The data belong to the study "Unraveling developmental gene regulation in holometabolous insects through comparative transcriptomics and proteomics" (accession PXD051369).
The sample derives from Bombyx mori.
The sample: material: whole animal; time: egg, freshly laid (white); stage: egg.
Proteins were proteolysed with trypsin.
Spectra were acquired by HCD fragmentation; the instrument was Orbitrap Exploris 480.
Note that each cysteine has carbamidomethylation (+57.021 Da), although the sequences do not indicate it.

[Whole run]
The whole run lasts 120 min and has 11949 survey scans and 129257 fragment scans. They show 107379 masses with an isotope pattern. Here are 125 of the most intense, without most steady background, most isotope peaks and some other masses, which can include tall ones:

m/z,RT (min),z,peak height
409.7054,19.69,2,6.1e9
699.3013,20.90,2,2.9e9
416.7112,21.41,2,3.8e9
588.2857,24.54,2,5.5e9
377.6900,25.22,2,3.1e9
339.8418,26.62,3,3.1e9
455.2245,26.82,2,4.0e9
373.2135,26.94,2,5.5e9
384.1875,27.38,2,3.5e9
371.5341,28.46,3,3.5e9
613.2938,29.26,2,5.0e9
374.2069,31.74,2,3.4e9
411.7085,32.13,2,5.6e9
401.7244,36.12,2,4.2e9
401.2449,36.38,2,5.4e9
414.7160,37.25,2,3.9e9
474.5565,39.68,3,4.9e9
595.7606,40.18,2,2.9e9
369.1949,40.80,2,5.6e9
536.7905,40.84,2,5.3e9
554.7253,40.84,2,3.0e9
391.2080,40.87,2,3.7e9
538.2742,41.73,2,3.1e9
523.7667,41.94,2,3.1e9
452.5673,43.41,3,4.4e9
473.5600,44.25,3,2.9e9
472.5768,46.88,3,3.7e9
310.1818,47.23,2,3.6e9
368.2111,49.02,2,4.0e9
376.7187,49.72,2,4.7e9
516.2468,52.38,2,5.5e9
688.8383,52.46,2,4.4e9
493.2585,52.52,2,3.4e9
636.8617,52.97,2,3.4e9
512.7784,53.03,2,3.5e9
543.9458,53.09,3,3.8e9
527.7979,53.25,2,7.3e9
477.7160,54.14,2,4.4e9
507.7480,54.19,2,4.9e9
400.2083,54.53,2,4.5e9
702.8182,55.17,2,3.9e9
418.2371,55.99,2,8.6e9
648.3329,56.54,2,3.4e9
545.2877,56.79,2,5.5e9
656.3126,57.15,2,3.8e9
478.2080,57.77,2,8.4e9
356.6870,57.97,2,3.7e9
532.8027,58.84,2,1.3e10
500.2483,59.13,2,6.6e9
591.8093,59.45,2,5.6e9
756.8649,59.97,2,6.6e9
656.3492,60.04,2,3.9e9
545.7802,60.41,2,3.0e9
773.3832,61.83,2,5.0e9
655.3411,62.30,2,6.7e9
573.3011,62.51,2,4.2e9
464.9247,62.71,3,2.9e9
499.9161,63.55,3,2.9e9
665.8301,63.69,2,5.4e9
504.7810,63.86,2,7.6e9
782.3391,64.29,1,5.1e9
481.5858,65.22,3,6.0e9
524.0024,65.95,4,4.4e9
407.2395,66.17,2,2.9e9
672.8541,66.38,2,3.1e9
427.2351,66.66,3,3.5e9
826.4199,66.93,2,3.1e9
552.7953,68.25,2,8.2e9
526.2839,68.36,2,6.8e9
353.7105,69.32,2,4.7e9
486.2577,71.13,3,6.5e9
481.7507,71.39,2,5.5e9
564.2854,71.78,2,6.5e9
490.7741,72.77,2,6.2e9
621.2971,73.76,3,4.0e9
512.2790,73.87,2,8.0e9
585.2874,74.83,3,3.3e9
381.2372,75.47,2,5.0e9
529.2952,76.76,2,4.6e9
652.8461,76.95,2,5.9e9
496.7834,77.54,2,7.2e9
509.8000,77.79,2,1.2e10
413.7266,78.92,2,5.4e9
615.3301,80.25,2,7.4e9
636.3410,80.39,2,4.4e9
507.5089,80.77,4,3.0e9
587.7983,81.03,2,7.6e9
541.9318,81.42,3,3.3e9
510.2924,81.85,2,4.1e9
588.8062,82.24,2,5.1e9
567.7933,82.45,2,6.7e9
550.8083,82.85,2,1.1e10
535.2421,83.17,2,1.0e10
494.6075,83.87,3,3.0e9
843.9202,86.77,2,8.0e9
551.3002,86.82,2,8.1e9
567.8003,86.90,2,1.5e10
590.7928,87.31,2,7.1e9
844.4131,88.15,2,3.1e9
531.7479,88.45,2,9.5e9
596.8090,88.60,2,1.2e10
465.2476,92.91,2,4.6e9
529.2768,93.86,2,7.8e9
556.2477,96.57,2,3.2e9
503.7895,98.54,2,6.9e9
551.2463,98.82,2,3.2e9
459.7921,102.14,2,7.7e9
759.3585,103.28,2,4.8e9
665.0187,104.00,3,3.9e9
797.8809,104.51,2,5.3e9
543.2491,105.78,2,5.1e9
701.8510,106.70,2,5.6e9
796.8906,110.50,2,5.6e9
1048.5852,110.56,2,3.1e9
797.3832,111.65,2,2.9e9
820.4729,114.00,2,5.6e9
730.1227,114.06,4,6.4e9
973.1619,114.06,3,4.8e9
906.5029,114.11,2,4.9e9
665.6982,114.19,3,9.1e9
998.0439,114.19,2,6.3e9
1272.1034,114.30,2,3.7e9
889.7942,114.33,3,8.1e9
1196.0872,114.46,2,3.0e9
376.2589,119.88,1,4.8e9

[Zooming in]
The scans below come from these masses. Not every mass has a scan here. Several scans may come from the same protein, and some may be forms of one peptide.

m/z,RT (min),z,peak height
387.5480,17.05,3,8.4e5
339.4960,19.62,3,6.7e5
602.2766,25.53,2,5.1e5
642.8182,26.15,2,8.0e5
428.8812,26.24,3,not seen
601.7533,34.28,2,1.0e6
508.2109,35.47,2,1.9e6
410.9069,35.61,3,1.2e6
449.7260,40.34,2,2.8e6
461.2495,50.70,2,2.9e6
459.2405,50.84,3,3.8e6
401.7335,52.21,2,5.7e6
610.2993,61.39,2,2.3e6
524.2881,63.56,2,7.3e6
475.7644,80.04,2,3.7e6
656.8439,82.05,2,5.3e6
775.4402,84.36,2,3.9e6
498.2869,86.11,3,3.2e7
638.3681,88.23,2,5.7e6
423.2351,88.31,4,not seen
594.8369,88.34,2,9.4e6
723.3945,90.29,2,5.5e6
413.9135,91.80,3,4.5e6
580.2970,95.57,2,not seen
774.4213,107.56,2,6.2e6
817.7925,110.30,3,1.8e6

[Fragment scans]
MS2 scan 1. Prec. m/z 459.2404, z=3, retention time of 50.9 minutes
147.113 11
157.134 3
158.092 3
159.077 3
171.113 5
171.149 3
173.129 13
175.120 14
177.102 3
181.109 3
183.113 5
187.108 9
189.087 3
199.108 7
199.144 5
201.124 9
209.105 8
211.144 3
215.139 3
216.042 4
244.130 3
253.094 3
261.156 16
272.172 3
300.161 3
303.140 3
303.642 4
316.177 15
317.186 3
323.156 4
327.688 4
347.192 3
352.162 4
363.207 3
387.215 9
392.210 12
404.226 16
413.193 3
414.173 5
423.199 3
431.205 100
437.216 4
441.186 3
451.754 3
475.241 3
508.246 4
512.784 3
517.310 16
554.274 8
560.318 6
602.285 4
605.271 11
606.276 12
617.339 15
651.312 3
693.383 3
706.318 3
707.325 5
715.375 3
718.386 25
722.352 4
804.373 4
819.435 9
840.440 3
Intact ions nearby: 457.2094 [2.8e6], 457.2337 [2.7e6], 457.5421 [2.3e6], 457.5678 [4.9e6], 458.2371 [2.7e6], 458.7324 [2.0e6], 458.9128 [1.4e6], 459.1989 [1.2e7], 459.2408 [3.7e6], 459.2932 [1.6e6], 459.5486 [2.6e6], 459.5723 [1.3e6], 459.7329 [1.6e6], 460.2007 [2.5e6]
Call: DVHALDAHLSAAR (0.99)
From: UBR-type domain-containing protein (A0A8R2M1Z7)
Fragment annotation:
- 158.09: y1-NH3
- 175.12: y1
- 187.11: a2
- 327.69: y6++
- 352.16: b3
- 363.21: y7++
- 404.23: y4
- 423.20: b4
- 512.78: y10++
- 517.31: y5
- 651.31: b6
- 722.35: b7
- 840.44: y8

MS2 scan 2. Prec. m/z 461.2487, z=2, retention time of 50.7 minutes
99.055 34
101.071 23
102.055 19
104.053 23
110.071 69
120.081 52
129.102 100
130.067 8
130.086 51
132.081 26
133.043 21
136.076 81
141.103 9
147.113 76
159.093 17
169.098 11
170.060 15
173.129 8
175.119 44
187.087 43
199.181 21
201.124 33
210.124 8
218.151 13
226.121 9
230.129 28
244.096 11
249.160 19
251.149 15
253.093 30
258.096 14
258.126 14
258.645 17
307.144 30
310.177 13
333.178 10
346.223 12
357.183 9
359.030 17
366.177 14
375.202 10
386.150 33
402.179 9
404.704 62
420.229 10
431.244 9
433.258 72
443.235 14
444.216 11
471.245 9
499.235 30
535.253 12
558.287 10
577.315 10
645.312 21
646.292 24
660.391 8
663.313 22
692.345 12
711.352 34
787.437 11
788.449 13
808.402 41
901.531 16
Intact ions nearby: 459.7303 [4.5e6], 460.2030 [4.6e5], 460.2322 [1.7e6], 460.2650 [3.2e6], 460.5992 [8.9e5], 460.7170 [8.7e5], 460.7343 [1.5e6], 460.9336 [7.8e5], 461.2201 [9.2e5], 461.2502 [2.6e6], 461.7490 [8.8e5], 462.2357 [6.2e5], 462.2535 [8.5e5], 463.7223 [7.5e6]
Call: LPCQIYK (0.99)
From: UBR-type domain-containing protein (A0A8R2M1Z7)
Fragment annotation:
- 101.07: imm(Q)
- 129.10: y1-H2O
- 130.09: y1-NH3
- 133.04: imm(C(cam))
- 136.08: imm(Y)
- 147.11: y1
- 310.18: y2
- 386.15: PCQ internal
- 402.18: CQI internal
- 404.70: y6++
- 499.24: b4
- 711.35: y5
- 808.40: y6

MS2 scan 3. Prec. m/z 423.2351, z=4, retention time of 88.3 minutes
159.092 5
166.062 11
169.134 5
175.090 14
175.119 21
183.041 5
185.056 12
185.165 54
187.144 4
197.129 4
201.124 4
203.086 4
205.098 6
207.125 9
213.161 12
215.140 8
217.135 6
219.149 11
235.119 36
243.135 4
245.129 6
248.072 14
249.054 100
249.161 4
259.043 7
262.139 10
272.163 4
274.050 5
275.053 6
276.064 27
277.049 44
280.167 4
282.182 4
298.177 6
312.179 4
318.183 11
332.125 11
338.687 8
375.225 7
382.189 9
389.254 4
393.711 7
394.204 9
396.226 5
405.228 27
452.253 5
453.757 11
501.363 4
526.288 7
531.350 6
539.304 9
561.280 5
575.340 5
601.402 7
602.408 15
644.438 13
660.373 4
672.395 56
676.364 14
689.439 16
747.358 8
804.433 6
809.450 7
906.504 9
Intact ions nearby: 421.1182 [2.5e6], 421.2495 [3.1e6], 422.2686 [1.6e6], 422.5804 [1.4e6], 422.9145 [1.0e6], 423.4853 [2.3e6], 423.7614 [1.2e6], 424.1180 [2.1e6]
Call: FGLVQELVQHNLHR (0.90)
From: UBR-type domain-containing protein (A0A8R2M1Z7)
Fragment annotation:
- 175.12: y1
- 205.10: b2
- 312.18: y2
- 318.18: b3
- 338.69: y5++
- 394.20: y6-NH3++
- 452.25: y7++
- 539.30: y4
- 676.36: y5
- 804.43: y6

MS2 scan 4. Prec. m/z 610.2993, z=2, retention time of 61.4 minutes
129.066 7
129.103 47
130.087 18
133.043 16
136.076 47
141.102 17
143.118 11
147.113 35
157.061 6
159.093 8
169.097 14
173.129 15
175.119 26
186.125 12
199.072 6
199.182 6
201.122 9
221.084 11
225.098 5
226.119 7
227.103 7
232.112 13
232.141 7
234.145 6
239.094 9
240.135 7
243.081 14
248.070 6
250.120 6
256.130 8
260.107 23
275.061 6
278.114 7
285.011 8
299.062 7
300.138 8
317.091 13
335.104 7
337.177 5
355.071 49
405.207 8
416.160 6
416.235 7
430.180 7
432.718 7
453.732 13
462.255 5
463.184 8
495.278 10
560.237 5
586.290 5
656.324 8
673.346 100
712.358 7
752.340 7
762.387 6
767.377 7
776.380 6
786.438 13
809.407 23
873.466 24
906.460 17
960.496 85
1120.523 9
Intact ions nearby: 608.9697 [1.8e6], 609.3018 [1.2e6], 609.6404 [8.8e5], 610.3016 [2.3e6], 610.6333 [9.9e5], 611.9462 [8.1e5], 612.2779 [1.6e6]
Call: VCSSLPCLQR (0.99)
From: UBR-type domain-containing protein (A0A8R2M1Z7)
Fragment annotation:
- 133.04: imm(C(cam))
- 175.12: y1
- 232.11: a2
- 260.11: b2
- 317.09: CSS-H2O internal
- 335.10: CSS internal
- 337.18: y5++
- 416.16: b4-H2O
- 656.32: y5-NH3
- 673.35: y5
- 786.44: y6
- 873.47: y7
- 960.50: y8
- 1120.52: y9

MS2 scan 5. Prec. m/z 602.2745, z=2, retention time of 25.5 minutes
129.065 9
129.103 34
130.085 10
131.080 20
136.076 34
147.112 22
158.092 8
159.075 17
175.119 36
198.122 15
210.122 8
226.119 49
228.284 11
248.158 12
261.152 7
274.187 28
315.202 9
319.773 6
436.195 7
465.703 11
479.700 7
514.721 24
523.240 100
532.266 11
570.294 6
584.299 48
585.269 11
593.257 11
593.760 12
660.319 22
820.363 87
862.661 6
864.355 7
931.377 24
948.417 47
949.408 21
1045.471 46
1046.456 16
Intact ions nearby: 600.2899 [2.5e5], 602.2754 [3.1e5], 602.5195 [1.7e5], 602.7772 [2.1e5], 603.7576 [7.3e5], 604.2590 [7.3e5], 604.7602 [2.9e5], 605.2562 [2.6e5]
Call: GTPQCQEEVR (0.99)
From: UBR-type domain-containing protein (A0A8R2M1Z7)
Fragment annotation:
- 131.08: a2
- 158.09: y1-NH3
- 159.08: b2
- 175.12: y1
- 198.12: PQ-CO internal
- 226.12: PQ internal
- 274.19: y2
- 465.70: y7-H2O++
- 514.72: y8-NH3++
- 523.24: y8++
- 532.27: y4
- 593.76: precursor-NH3++
- 660.32: y5
- 820.36: y6
- 931.38: y7-NH3
- 948.42: y7
- 1045.47: y8

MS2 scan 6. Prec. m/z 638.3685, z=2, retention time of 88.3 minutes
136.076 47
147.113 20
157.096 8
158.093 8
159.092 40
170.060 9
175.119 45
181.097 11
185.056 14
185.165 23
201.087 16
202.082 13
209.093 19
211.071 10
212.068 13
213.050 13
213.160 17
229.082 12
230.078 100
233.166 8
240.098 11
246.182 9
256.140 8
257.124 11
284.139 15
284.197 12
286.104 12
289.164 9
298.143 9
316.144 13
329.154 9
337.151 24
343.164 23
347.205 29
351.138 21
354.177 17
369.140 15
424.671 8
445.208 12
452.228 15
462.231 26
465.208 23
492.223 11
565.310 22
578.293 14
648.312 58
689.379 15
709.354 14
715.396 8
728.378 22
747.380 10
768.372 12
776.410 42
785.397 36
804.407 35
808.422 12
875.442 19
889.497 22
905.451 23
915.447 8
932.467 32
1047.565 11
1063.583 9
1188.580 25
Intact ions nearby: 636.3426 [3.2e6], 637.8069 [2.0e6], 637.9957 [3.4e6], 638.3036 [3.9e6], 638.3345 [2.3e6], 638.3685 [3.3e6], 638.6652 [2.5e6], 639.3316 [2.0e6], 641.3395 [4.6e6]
Call: VLAALVYGNDLK (0.90)
From: UBR-type domain-containing protein (A0A8R2M1Z7)
Fragment annotation:
- 136.08: imm(Y)
- 147.11: y1
- 185.17: a2
- 213.16: b2
- 284.20: b3
- 709.35: y6
- 808.42: y7
- 1063.58: y10

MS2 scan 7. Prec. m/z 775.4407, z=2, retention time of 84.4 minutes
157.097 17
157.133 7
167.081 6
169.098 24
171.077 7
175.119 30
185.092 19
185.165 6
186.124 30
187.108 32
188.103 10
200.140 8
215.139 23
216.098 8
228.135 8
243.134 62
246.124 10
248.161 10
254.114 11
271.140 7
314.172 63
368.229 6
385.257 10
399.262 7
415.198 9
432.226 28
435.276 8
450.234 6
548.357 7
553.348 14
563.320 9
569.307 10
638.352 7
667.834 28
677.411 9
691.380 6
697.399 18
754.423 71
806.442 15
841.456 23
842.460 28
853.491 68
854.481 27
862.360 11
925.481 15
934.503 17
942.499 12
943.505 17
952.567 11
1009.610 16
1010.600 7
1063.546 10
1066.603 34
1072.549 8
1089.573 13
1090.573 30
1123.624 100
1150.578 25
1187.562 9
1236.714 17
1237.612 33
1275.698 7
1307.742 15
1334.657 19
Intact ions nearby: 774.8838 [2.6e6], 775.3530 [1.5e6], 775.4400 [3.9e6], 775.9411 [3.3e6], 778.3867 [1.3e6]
Call: LEALGGGVVGGSPAPLR (0.99)
From: UBR-type domain-containing protein (A0A8R2M1Z7)
Fragment annotation:
- 157.10: GV internal
- 167.08: SP-H2O internal
- 169.10: PA internal
- 175.12: y1
- 185.09: SP internal
- 215.14: a2
- 228.14: LGG internal
- 243.13: b2
- 271.14: GGGV internal
- 314.17: b3
- 368.23: y3-NH3
- 385.26: y3
- 553.35: y5
- 754.42: y8
- 952.57: y10
- 1066.60: y12
- 1123.62: y13
- 1236.71: y14
- 1307.74: y15
Probable second peptide in the scan: DVPSSEQEELFIR [z=2] - y4 548.36, y6 806.44, y7 934.50, y8 1063.55, y9 1150.58, y10 1237.61, y11 1334.66

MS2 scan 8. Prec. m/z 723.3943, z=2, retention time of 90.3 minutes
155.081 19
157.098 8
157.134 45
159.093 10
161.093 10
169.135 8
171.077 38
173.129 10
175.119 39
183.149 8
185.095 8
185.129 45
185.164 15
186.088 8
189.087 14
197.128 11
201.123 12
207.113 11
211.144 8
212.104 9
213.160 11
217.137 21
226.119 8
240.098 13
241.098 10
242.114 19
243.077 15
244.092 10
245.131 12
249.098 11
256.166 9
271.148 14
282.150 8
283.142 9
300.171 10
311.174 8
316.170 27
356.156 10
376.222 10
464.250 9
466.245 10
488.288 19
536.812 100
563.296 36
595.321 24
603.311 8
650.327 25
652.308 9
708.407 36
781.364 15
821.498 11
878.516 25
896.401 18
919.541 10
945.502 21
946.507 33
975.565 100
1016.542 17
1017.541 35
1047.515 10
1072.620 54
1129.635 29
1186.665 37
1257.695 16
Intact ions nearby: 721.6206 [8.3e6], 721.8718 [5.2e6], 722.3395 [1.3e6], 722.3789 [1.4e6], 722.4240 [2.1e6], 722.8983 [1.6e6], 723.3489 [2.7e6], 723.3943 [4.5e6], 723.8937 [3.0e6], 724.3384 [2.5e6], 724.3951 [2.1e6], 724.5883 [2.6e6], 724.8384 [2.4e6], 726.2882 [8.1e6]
Call: STAGGPPGILSYGLR (0.99)
From: UBR-type domain-containing protein (A0A8R2M1Z7)
Fragment annotation:
- 155.08: GP internal
- 161.09: a2
- 171.08: b2-H2O
- 173.13: LS-CO internal
- 175.12: y1
- 186.09: AGG internal
- 189.09: b2
- 201.12: LS internal
- 212.10: GGP internal
- 242.11: b3-H2O
- 283.14: AGGP internal
- 356.16: b5-H2O
- 488.29: y9++
- 536.81: y10++
- 595.32: y5
- 708.41: y6
- 821.50: y7
- 878.52: y8
- 975.57: y9
- 1072.62: y10
- 1129.64: y11
- 1186.67: y12
- 1257.70: y13

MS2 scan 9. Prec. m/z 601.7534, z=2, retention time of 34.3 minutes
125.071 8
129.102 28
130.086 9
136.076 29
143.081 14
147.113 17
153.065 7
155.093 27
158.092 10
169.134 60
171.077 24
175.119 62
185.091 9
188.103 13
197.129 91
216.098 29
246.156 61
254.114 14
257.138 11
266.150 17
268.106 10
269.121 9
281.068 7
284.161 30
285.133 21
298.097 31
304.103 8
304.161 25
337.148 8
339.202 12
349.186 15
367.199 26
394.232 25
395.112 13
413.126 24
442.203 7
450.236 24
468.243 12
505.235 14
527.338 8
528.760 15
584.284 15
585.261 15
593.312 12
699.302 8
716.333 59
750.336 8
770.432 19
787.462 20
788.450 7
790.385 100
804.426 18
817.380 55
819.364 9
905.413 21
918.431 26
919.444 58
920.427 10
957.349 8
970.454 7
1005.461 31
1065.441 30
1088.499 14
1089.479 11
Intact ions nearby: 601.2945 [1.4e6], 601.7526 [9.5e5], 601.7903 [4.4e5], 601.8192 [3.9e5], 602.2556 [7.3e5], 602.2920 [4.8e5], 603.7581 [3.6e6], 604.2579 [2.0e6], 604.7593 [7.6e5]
Call: HCDPANFDAR (0.99)
From: UBR-type domain-containing protein (A0A8R2M1Z7)
Fragment annotation:
- 158.09: y1-NH3
- 175.12: y1
- 246.16: y2
- 298.10: b2
- 395.11: b3-H2O
- 413.13: b3
- 790.39: y7
- 905.41: y8
- 957.35: b8
- 1065.44: y9

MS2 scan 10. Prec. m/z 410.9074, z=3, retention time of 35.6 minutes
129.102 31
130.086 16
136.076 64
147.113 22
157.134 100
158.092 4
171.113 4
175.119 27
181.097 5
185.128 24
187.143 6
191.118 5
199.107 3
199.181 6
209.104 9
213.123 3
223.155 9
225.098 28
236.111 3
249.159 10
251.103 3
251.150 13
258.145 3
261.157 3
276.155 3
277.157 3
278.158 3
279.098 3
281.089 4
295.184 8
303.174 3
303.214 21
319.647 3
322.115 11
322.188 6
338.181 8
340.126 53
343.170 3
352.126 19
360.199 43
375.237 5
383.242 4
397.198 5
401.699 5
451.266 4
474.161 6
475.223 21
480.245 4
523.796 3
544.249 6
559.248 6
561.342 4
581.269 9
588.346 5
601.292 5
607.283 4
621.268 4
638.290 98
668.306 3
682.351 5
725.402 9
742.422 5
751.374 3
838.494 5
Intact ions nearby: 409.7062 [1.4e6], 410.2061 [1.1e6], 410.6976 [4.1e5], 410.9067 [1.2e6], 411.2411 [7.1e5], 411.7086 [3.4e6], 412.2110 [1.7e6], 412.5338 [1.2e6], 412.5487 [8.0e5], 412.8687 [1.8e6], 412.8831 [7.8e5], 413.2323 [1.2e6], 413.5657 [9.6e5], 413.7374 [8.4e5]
Call: ALAHLHLGDKR (0.99)
From: UBR-type domain-containing protein (A0A8R2M1Z7)
Fragment annotation:
- 157.13: a2
- 158.09: y1-NH3
- 175.12: y1
- 185.13: b2
- 303.21: y2
- 322.19: b6++
- 523.80: y9++
- 588.35: y5
- 725.40: y6
- 838.49: y7

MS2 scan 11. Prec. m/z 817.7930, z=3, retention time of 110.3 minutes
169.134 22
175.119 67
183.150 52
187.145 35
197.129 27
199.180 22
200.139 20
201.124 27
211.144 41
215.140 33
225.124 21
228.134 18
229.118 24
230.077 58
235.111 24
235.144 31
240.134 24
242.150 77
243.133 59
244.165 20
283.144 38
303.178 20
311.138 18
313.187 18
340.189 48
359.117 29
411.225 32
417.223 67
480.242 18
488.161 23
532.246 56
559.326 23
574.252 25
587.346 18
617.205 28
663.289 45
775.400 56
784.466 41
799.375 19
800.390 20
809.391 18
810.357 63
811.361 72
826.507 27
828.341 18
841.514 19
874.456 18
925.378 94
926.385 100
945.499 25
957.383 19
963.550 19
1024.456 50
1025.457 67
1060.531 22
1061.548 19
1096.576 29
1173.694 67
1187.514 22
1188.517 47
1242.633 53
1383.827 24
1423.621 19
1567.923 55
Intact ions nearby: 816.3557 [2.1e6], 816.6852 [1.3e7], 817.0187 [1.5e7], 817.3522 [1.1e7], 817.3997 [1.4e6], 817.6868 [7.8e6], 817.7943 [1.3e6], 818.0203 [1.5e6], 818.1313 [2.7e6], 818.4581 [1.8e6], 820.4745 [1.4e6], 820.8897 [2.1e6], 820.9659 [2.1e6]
Call: LQAGTNADLPSPLPLHAIIWAPR (0.90)
From: UBR-type domain-containing protein (A0A8R2M1Z7)
Fragment annotation:
- 175.12: y1
- 225.12: b2-NH3
- 242.15: b2
- 313.19: b3
- 587.35: y10++
- 784.47: y14++
- 826.51: y7
- 963.55: y8
- 1173.69: y10
- 1383.83: y12
- 1567.92: y14

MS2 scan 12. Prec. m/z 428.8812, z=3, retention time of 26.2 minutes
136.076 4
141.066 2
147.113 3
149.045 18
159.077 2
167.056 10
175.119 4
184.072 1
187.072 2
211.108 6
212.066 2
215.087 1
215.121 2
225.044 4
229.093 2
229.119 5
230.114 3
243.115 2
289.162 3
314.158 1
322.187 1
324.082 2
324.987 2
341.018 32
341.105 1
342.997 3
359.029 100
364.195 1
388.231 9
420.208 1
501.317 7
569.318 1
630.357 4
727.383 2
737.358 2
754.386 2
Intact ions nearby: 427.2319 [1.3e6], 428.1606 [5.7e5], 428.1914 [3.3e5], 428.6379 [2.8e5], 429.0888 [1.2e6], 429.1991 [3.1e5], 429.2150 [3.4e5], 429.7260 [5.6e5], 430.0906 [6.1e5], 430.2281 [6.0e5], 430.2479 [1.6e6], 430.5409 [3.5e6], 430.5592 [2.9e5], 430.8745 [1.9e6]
Call: ADAAGATSAAHVSR (0.90)
From: UBR-type domain-containing protein (A0A8R2M1Z7)
Fragment annotation:
- 159.08: a2
- 175.12: y1
- 187.07: b2
- 230.11: a3
- 364.20: y7++
- 569.32: y5
- 727.38: y7

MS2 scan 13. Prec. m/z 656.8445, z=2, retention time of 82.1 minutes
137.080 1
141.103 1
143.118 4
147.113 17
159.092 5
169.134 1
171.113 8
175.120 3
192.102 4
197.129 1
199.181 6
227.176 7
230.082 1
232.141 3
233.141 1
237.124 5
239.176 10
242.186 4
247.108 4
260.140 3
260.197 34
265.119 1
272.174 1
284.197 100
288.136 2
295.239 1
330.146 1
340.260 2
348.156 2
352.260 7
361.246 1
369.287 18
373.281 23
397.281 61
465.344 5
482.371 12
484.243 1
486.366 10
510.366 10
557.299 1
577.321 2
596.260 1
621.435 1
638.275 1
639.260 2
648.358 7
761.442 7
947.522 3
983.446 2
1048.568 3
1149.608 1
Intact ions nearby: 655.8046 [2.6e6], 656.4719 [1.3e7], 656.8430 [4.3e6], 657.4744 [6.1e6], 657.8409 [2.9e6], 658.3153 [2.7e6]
Call: YTTWLASETIK (0.99)
From: UBR-type domain-containing protein (A0A8R2M1Z7)
Fragment annotation:
- 147.11: y1
- 159.09: imm(W)
- 237.12: a2
- 242.19: y2-H2O
- 247.11: b2-H2O
- 260.20: y2
- 265.12: b2
- 348.16: b3-H2O
- 361.25: y3
- 577.32: y5
- 648.36: y6
- 761.44: y7
- 947.52: y8
- 1048.57: y9
- 1149.61: y10

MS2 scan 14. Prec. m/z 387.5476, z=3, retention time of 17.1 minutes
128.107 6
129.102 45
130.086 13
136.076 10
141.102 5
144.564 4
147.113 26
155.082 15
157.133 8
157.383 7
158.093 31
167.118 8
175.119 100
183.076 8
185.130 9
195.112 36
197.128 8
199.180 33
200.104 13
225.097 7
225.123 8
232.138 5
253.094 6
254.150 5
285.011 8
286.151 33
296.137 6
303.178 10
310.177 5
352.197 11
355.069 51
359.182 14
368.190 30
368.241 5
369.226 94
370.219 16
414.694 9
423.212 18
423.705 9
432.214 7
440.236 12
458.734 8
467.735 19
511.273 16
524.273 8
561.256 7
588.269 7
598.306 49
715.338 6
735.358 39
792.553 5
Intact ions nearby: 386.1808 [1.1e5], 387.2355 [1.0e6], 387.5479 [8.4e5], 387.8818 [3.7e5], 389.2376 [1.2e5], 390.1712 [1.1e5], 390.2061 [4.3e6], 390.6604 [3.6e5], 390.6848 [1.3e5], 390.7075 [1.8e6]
Call: LLAQHSAHQR (0.99)
From: UBR-type domain-containing protein (A0A8R2M1Z7)
Fragment annotation:
- 157.13: LA-CO internal
- 158.09: y1-NH3
- 175.12: y1
- 185.13: LA internal
- 199.18: a2
- 200.10: AQ internal
- 225.10: HS internal
- 286.15: y2-NH3
- 296.14: HSA internal
- 303.18: y2
- 352.20: b7-H2O++
- 359.18: y6-H2O++
- 368.19: y6++
- 423.21: y3-NH3
- 423.71: y7-NH3++
- 432.21: y7++
- 440.24: y3
- 458.73: y8-H2O++
- 467.74: y8++
- 511.27: y4
- 524.27: y9++
- 598.31: y5
- 735.36: y6

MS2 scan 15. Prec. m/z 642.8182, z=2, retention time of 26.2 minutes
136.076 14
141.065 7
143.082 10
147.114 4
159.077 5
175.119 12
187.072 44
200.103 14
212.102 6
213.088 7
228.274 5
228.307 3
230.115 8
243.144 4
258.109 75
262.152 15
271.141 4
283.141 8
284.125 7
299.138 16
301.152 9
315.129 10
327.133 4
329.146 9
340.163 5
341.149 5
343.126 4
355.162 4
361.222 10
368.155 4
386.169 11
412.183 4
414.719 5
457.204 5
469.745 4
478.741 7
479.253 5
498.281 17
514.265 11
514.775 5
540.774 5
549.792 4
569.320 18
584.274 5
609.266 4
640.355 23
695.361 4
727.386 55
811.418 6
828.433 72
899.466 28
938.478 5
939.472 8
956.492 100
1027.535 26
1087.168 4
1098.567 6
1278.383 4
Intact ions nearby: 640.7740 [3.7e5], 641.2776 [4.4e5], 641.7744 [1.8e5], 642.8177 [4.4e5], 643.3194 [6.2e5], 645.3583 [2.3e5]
Same neutral mass as scan 12, at another charge and at about the same time. Shared peaks include scan 12's b2, y1, y5 and y7.
Call: ADAAGATSAAHVSR (0.99)
From: UBR-type domain-containing protein (A0A8R2M1Z7)
Fragment annotation:
- 143.08: AA internal
- 159.08: a2
- 175.12: y1
- 187.07: b2
- 200.10: AAG internal
- 230.12: a3
- 258.11: b3
- 262.15: y2
- 271.14: AAGA internal
- 301.15: a4
- 315.13: DAAG internal
- 329.15: b4
- 361.22: y3
- 368.16: b5-H2O
- 386.17: b5
- 414.72: y8++
- 457.20: b6
- 469.75: y10-H2O++
- 498.28: y4
- 514.27: y11++
- 540.77: y12-H2O++
- 549.79: y12++
- 569.32: y5
- 640.36: y6
- 727.39: y7
- 811.42: y8-NH3
- 828.43: y8
- 899.47: y9
- 938.48: y10-H2O
- 939.47: y10-NH3
- 956.49: y10
- 1027.54: y11
- 1098.57: y12

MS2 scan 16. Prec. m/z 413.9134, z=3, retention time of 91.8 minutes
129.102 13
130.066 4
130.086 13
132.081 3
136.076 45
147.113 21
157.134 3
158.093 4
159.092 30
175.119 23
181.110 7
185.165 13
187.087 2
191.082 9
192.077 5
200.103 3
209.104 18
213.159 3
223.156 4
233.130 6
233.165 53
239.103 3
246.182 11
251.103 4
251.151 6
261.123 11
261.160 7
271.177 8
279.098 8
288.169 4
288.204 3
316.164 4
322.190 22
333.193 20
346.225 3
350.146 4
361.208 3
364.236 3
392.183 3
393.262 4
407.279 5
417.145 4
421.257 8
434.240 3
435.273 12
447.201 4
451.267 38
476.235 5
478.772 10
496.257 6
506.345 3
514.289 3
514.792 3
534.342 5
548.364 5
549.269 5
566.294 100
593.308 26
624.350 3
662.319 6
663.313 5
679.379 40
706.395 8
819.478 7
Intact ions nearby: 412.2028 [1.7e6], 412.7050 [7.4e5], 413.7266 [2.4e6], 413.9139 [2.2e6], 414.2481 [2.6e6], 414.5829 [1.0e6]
Call: VLAHLLPYWK (0.99)
From: UBR-type domain-containing protein (A0A8R2M1Z7)
Fragment annotation:
- 129.10: y1-H2O
- 130.09: y1-NH3
- 136.08: imm(Y)
- 147.11: y1
- 159.09: imm(W)
- 185.17: a2
- 213.16: b2
- 316.16: y2-NH3
- 322.19: LAH internal
- 333.19: y2
- 364.24: HLL internal
- 393.26: a4
- 421.26: b4
- 435.27: LAHL internal
- 447.20: PYW internal
- 478.77: y7++
- 496.26: y3
- 506.35: a5
- 514.29: y8++
- 514.79: y8++ isotope
- 534.34: b5
- 593.31: y4
- 706.40: y5
- 819.48: y6

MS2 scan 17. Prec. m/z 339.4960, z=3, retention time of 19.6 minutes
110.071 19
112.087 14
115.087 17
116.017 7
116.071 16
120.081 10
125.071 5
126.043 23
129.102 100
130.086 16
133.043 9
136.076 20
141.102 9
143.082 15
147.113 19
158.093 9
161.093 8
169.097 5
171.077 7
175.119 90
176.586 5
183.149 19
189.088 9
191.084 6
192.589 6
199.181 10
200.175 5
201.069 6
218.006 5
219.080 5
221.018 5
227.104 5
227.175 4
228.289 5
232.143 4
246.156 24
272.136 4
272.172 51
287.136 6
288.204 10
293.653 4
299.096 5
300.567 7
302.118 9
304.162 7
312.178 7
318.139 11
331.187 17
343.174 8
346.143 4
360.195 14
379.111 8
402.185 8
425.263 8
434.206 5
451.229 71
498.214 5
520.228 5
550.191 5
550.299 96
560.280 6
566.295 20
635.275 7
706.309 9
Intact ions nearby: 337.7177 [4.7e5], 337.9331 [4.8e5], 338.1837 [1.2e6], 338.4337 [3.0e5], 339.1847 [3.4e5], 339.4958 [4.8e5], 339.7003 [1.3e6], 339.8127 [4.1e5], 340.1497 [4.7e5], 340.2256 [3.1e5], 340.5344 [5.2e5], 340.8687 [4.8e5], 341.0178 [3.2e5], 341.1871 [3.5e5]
Call: AAAPAHCYR (0.99)
From: UBR-type domain-containing protein (A0A8R2M1Z7)
Fragment annotation:
- 110.07: imm(H)
- 112.09: imm(R-NH3)
- 115.09: a2
- 125.07: b2-H2O
- 133.04: imm(C(cam))
- 136.08: imm(Y)
- 143.08: b2
- 158.09: y1-NH3
- 175.12: y1
- 318.14: y4++
- 402.19: y6++
- 498.21: y3
- 635.28: y4
- 706.31: y5

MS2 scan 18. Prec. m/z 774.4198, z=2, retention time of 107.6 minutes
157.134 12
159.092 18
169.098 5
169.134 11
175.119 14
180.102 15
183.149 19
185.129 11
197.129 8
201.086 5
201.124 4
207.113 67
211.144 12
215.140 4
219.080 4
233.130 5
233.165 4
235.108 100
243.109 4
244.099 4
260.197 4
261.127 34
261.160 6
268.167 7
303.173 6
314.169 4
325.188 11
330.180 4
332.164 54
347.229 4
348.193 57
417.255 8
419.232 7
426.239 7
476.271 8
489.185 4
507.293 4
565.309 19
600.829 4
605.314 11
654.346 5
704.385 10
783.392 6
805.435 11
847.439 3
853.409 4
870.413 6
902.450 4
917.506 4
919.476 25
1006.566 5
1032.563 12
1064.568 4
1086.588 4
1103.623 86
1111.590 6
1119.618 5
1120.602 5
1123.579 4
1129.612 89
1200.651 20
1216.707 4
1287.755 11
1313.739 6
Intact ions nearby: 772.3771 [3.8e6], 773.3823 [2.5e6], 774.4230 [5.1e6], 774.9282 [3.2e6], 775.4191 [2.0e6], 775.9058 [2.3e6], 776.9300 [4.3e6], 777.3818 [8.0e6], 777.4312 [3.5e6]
Call: SFLAPLNTVEESLK (0.99)
From: UBR-type domain-containing protein (A0A8R2M1Z7)
Fragment annotation:
- 157.13: LA-CO internal
- 169.10: AP internal
- 183.15: PL-CO internal
- 185.13: LA internal
- 201.12: TV internal
- 207.11: a2
- 211.14: PL internal
- 233.17: FL-CO internal
- 235.11: b2
- 260.20: y2
- 261.16: FL internal
- 325.19: PLN internal
- 330.18: b3-H2O
- 347.23: y3
- 348.19: b3
- 419.23: b4
- 476.27: y4
- 565.31: y10++
- 600.83: y11++
- 605.31: y5
- 654.35: PLNTVE internal
- 704.39: y6
- 805.44: y7
- 902.45: y8-NH3
- 919.48: y8
- 1032.56: y9
- 1111.59: y10-H2O
- 1129.61: y10
- 1200.65: y11
- 1313.74: y12

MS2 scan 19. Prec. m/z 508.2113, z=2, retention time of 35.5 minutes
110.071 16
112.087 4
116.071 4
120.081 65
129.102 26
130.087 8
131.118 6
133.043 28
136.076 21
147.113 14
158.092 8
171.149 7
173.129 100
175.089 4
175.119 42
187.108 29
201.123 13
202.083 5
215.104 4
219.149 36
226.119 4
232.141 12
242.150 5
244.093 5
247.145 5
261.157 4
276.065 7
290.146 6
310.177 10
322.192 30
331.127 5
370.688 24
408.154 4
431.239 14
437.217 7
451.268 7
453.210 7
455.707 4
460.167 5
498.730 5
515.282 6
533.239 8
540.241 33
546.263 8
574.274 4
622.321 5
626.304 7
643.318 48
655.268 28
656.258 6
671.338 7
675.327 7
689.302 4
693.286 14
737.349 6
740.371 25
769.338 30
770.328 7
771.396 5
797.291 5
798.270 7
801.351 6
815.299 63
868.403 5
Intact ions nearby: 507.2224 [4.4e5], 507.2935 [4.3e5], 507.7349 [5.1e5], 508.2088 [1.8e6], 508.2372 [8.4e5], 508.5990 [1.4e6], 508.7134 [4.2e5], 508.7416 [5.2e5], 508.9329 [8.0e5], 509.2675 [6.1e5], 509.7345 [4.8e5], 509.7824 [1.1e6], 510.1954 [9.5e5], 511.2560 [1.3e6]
Call: SLCDSYDR (0.99)
From: UBR-type domain-containing protein (A0A8R2M1Z7)
Fragment annotation:
- 112.09: imm(R-NH3)
- 133.04: imm(C(cam))
- 136.08: imm(Y)
- 158.09: y1-NH3
- 173.13: a2
- 175.12: y1
- 201.12: b2
- 290.15: y2
- 408.15: y6++
- 453.21: y3
- 540.24: y4
- 655.27: y5
- 797.29: y6-H2O
- 798.27: y6-NH3
- 815.30: y6

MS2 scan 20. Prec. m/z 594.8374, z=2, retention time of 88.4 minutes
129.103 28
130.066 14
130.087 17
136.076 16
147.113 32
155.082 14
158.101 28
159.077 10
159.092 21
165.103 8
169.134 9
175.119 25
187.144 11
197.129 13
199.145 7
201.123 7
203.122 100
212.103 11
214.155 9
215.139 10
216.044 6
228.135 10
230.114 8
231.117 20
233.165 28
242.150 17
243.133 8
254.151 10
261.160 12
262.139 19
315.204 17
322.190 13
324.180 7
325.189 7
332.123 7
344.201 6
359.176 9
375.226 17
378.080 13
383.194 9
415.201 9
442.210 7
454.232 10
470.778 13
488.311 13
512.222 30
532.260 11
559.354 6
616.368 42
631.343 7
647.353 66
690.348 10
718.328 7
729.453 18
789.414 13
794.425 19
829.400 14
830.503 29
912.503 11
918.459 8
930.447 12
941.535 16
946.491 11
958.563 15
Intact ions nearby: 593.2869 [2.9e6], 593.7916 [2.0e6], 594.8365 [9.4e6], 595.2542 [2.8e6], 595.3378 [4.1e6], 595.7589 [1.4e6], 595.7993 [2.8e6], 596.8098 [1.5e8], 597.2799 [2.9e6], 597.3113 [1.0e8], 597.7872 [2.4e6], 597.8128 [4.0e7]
Call: MVQTIGALLDK (0.99)
From: UBR-type domain-containing protein (A0A8R2M1Z7)
Fragment annotation:
- 129.10: y1-H2O
- 130.09: y1-NH3
- 147.11: y1
- 203.12: a2
- 231.12: b2
- 242.15: IGA internal
- 262.14: y2
- 359.18: b3
- 375.23: y3
- 442.21: b4-H2O
- 470.78: y9-H2O++
- 488.31: y4
- 616.37: y6
- 729.45: y7
- 830.50: y8
- 941.54: y9-NH3
- 958.56: y9

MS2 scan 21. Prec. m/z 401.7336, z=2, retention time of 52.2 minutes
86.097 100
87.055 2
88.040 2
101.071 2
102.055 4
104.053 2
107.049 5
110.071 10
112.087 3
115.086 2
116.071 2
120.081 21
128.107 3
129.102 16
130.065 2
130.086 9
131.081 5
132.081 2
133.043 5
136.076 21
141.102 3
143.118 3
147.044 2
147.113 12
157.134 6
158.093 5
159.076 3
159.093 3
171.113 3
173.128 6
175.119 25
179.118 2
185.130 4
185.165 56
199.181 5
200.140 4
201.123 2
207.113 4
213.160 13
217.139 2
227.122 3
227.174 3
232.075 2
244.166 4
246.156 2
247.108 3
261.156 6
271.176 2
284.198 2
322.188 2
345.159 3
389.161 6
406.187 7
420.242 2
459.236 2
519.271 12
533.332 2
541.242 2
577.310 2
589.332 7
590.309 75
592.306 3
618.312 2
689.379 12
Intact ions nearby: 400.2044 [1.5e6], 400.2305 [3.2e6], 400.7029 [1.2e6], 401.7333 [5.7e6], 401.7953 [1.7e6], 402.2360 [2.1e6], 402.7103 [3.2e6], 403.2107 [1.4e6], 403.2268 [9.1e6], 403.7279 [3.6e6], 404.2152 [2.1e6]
Call: LVALCAR (0.95)
From: UBR-type domain-containing protein (A0A8R2M1Z7)
Fragment annotation:
- 86.10: imm(L/I)
- 112.09: imm(R-NH3)
- 133.04: imm(C(cam))
- 143.12: VA-CO internal
- 157.13: AL-CO internal
- 158.09: y1-NH3
- 171.11: VA internal
- 175.12: y1
- 185.13: AL internal
- 185.17: a2
- 213.16: b2
- 232.08: CA internal
- 246.16: y2
- 284.20: b3
- 345.16: ALC internal
- 389.16: y3-NH3
- 406.19: y3
- 519.27: y4
- 590.31: y5
- 689.38: y6

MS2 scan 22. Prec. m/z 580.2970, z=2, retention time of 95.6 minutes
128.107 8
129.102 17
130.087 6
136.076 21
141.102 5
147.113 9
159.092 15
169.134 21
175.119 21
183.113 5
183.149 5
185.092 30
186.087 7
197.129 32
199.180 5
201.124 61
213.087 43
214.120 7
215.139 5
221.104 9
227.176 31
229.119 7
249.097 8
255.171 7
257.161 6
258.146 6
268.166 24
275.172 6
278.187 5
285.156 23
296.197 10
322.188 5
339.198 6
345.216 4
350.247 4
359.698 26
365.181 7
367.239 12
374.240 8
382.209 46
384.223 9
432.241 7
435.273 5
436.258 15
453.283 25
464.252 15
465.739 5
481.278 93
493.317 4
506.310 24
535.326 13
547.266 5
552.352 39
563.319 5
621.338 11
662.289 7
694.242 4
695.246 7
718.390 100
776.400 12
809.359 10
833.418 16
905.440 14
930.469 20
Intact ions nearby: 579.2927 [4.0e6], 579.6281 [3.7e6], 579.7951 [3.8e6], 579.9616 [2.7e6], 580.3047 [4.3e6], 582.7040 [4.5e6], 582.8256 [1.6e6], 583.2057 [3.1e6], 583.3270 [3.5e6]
Call: DLPDPDAFIR at M+1 (0.99)
From: UBR-type domain-containing protein (A0A8R2M1Z7)
Fragment annotation:
- 175.12: y1
- 201.12: a2
- 229.12: b2
- 359.70: y6++
- 435.27: y3
- 465.74: y8++
- 506.31: y4
- 621.34: y5
- 718.39: y6
- 833.42: y7
- 930.47: y8

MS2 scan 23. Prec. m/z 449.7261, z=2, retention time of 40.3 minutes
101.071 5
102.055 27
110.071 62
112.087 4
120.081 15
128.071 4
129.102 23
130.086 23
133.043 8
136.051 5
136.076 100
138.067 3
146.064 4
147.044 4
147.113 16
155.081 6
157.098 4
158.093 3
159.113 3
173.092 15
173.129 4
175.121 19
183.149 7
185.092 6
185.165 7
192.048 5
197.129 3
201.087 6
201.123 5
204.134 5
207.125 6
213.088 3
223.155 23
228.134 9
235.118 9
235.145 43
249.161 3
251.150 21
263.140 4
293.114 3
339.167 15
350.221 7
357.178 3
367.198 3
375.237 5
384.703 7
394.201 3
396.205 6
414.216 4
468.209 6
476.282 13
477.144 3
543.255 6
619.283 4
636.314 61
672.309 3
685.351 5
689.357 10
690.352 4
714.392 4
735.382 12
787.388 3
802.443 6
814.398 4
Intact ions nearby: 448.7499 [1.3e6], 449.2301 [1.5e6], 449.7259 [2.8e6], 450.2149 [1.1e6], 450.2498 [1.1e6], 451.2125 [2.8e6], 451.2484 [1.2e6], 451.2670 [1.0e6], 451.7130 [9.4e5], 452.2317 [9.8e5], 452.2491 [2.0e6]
Call: YVCTSLR (0.99)
From: UBR-type domain-containing protein (A0A8R2M1Z7)
Fragment annotation:
- 112.09: imm(R-NH3)
- 133.04: imm(C(cam))
- 136.08: imm(Y)
- 158.09: y1-NH3
- 175.12: y1
- 235.15: a2
- 263.14: b2
- 375.24: y3
- 476.28: y4
- 619.28: y5-NH3
- 636.31: y5
- 735.38: y6

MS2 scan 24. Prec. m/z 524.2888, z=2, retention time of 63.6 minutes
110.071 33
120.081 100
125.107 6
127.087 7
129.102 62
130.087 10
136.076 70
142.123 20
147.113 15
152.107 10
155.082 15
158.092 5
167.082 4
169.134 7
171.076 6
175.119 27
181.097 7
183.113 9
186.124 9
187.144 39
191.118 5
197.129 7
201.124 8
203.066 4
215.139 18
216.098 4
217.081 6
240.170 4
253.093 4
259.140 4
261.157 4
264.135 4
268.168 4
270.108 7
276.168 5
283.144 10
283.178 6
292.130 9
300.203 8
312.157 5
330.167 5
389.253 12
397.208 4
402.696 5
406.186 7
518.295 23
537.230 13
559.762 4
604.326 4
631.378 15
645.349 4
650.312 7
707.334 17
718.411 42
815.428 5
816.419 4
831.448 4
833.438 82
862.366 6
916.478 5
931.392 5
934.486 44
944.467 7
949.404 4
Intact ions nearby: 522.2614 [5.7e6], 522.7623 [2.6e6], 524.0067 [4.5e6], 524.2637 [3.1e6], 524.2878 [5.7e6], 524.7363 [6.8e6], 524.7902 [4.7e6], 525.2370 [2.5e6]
Call: LTDSLELTR (0.99)
From: UBR-type domain-containing protein (A0A8R2M1Z7)
Fragment annotation:
- 158.09: y1-NH3
- 175.12: y1
- 187.14: a2
- 197.13: b2-H2O
- 215.14: b2
- 259.14: y2-NH3
- 276.17: y2
- 312.16: b3-H2O
- 330.17: b3
- 389.25: y3
- 518.30: y4
- 631.38: y5
- 718.41: y6
- 815.43: y7-H2O
- 816.42: y7-NH3
- 833.44: y7
- 916.48: y8-H2O
- 934.49: y8

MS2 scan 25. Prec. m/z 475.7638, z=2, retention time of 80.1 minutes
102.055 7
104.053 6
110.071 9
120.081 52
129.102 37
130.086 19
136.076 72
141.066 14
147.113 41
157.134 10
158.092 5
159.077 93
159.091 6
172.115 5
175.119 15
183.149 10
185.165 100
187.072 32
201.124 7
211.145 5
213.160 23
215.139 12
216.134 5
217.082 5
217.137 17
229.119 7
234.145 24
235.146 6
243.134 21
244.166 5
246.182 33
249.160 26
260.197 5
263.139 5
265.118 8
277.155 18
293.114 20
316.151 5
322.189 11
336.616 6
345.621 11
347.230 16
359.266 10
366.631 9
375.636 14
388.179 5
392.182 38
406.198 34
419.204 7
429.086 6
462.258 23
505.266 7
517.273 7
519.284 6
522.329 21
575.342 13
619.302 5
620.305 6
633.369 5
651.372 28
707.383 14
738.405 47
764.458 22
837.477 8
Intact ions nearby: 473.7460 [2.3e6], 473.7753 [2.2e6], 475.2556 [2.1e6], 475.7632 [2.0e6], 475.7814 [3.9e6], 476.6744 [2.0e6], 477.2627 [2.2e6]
Call: DALEYIVK (0.99)
From: UBR-type domain-containing protein (A0A8R2M1Z7)
Fragment annotation:
- 102.06: imm(E)
- 129.10: y1-H2O
- 130.09: y1-NH3
- 136.08: imm(Y)
- 147.11: y1
- 159.08: a2
- 187.07: b2
- 246.18: y2
- 359.27: y3
- 406.20: LEY internal
- 505.27: EYIV internal
- 519.28: LEYI internal
- 522.33: y4
- 651.37: y5
- 764.46: y6

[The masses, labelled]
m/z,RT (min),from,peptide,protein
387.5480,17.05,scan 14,LLAQHSAHQR,UBR-type domain-containing protein (A0A8R2M1Z7)
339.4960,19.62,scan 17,AAAPAHCYR,UBR-type domain-containing protein (A0A8R2M1Z7)
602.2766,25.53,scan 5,GTPQCQEEVR,UBR-type domain-containing protein (A0A8R2M1Z7)
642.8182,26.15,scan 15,ADAAGATSAAHVSR,UBR-type domain-containing protein (A0A8R2M1Z7)
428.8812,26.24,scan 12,ADAAGATSAAHVSR,UBR-type domain-containing protein (A0A8R2M1Z7)
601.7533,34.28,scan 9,HCDPANFDAR,UBR-type domain-containing protein (A0A8R2M1Z7)
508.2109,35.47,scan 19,SLCDSYDR,UBR-type domain-containing protein (A0A8R2M1Z7)
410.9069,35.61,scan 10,ALAHLHLGDKR,UBR-type domain-containing protein (A0A8R2M1Z7)
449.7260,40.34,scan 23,YVCTSLR,UBR-type domain-containing protein (A0A8R2M1Z7)
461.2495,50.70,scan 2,LPCQIYK,UBR-type domain-containing protein (A0A8R2M1Z7)
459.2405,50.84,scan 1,DVHALDAHLSAAR,UBR-type domain-containing protein (A0A8R2M1Z7)
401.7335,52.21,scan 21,LVALCAR,UBR-type domain-containing protein (A0A8R2M1Z7)
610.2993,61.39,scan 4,VCSSLPCLQR,UBR-type domain-containing protein (A0A8R2M1Z7)
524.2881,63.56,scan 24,LTDSLELTR,UBR-type domain-containing protein (A0A8R2M1Z7)
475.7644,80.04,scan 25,DALEYIVK,UBR-type domain-containing protein (A0A8R2M1Z7)
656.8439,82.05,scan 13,YTTWLASETIK,UBR-type domain-containing protein (A0A8R2M1Z7)
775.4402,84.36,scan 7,LEALGGGVVGGSPAPLR,UBR-type domain-containing protein (A0A8R2M1Z7)
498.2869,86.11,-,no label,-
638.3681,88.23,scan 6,VLAALVYGNDLK,UBR-type domain-containing protein (A0A8R2M1Z7)
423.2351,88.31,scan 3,FGLVQELVQHNLHR,UBR-type domain-containing protein (A0A8R2M1Z7)
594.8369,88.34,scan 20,MVQTIGALLDK,UBR-type domain-containing protein (A0A8R2M1Z7)
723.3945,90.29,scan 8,STAGGPPGILSYGLR,UBR-type domain-containing protein (A0A8R2M1Z7)
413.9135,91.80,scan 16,VLAHLLPYWK,UBR-type domain-containing protein (A0A8R2M1Z7)
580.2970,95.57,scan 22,DLPDPDAFIR at M+1,UBR-type domain-containing protein (A0A8R2M1Z7)
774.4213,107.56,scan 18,SFLAPLNTVEESLK,UBR-type domain-containing protein (A0A8R2M1Z7)
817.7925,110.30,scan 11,LQAGTNADLPSPLPLHAIIWAPR,UBR-type domain-containing protein (A0A8R2M1Z7)

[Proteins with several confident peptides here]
- Scans 1, 2, 3, 4, 5, 6, 7, 8, 9, 10, 11, 12, 13, 14, 15, 16, 17, 18, 19, 20, 21, 22, 23, 24 and 25: 24 peptides of UBR-type domain-containing protein (A0A8R2M1Z7). These scans cover residues 274-283, 468-494, 1016-1038, 1079-1089, 1279-1287, 1902-1912, 2191-2204, 2615-2621, 2705-2719, 3143-3156, 3165-3183, 3241-3257, 3296-3308, 3763-3773, 3926-3949, 4218-4225, 4579-4585, 4684-4695, 4755-4762 and 5240-5249 of its 5256 residues.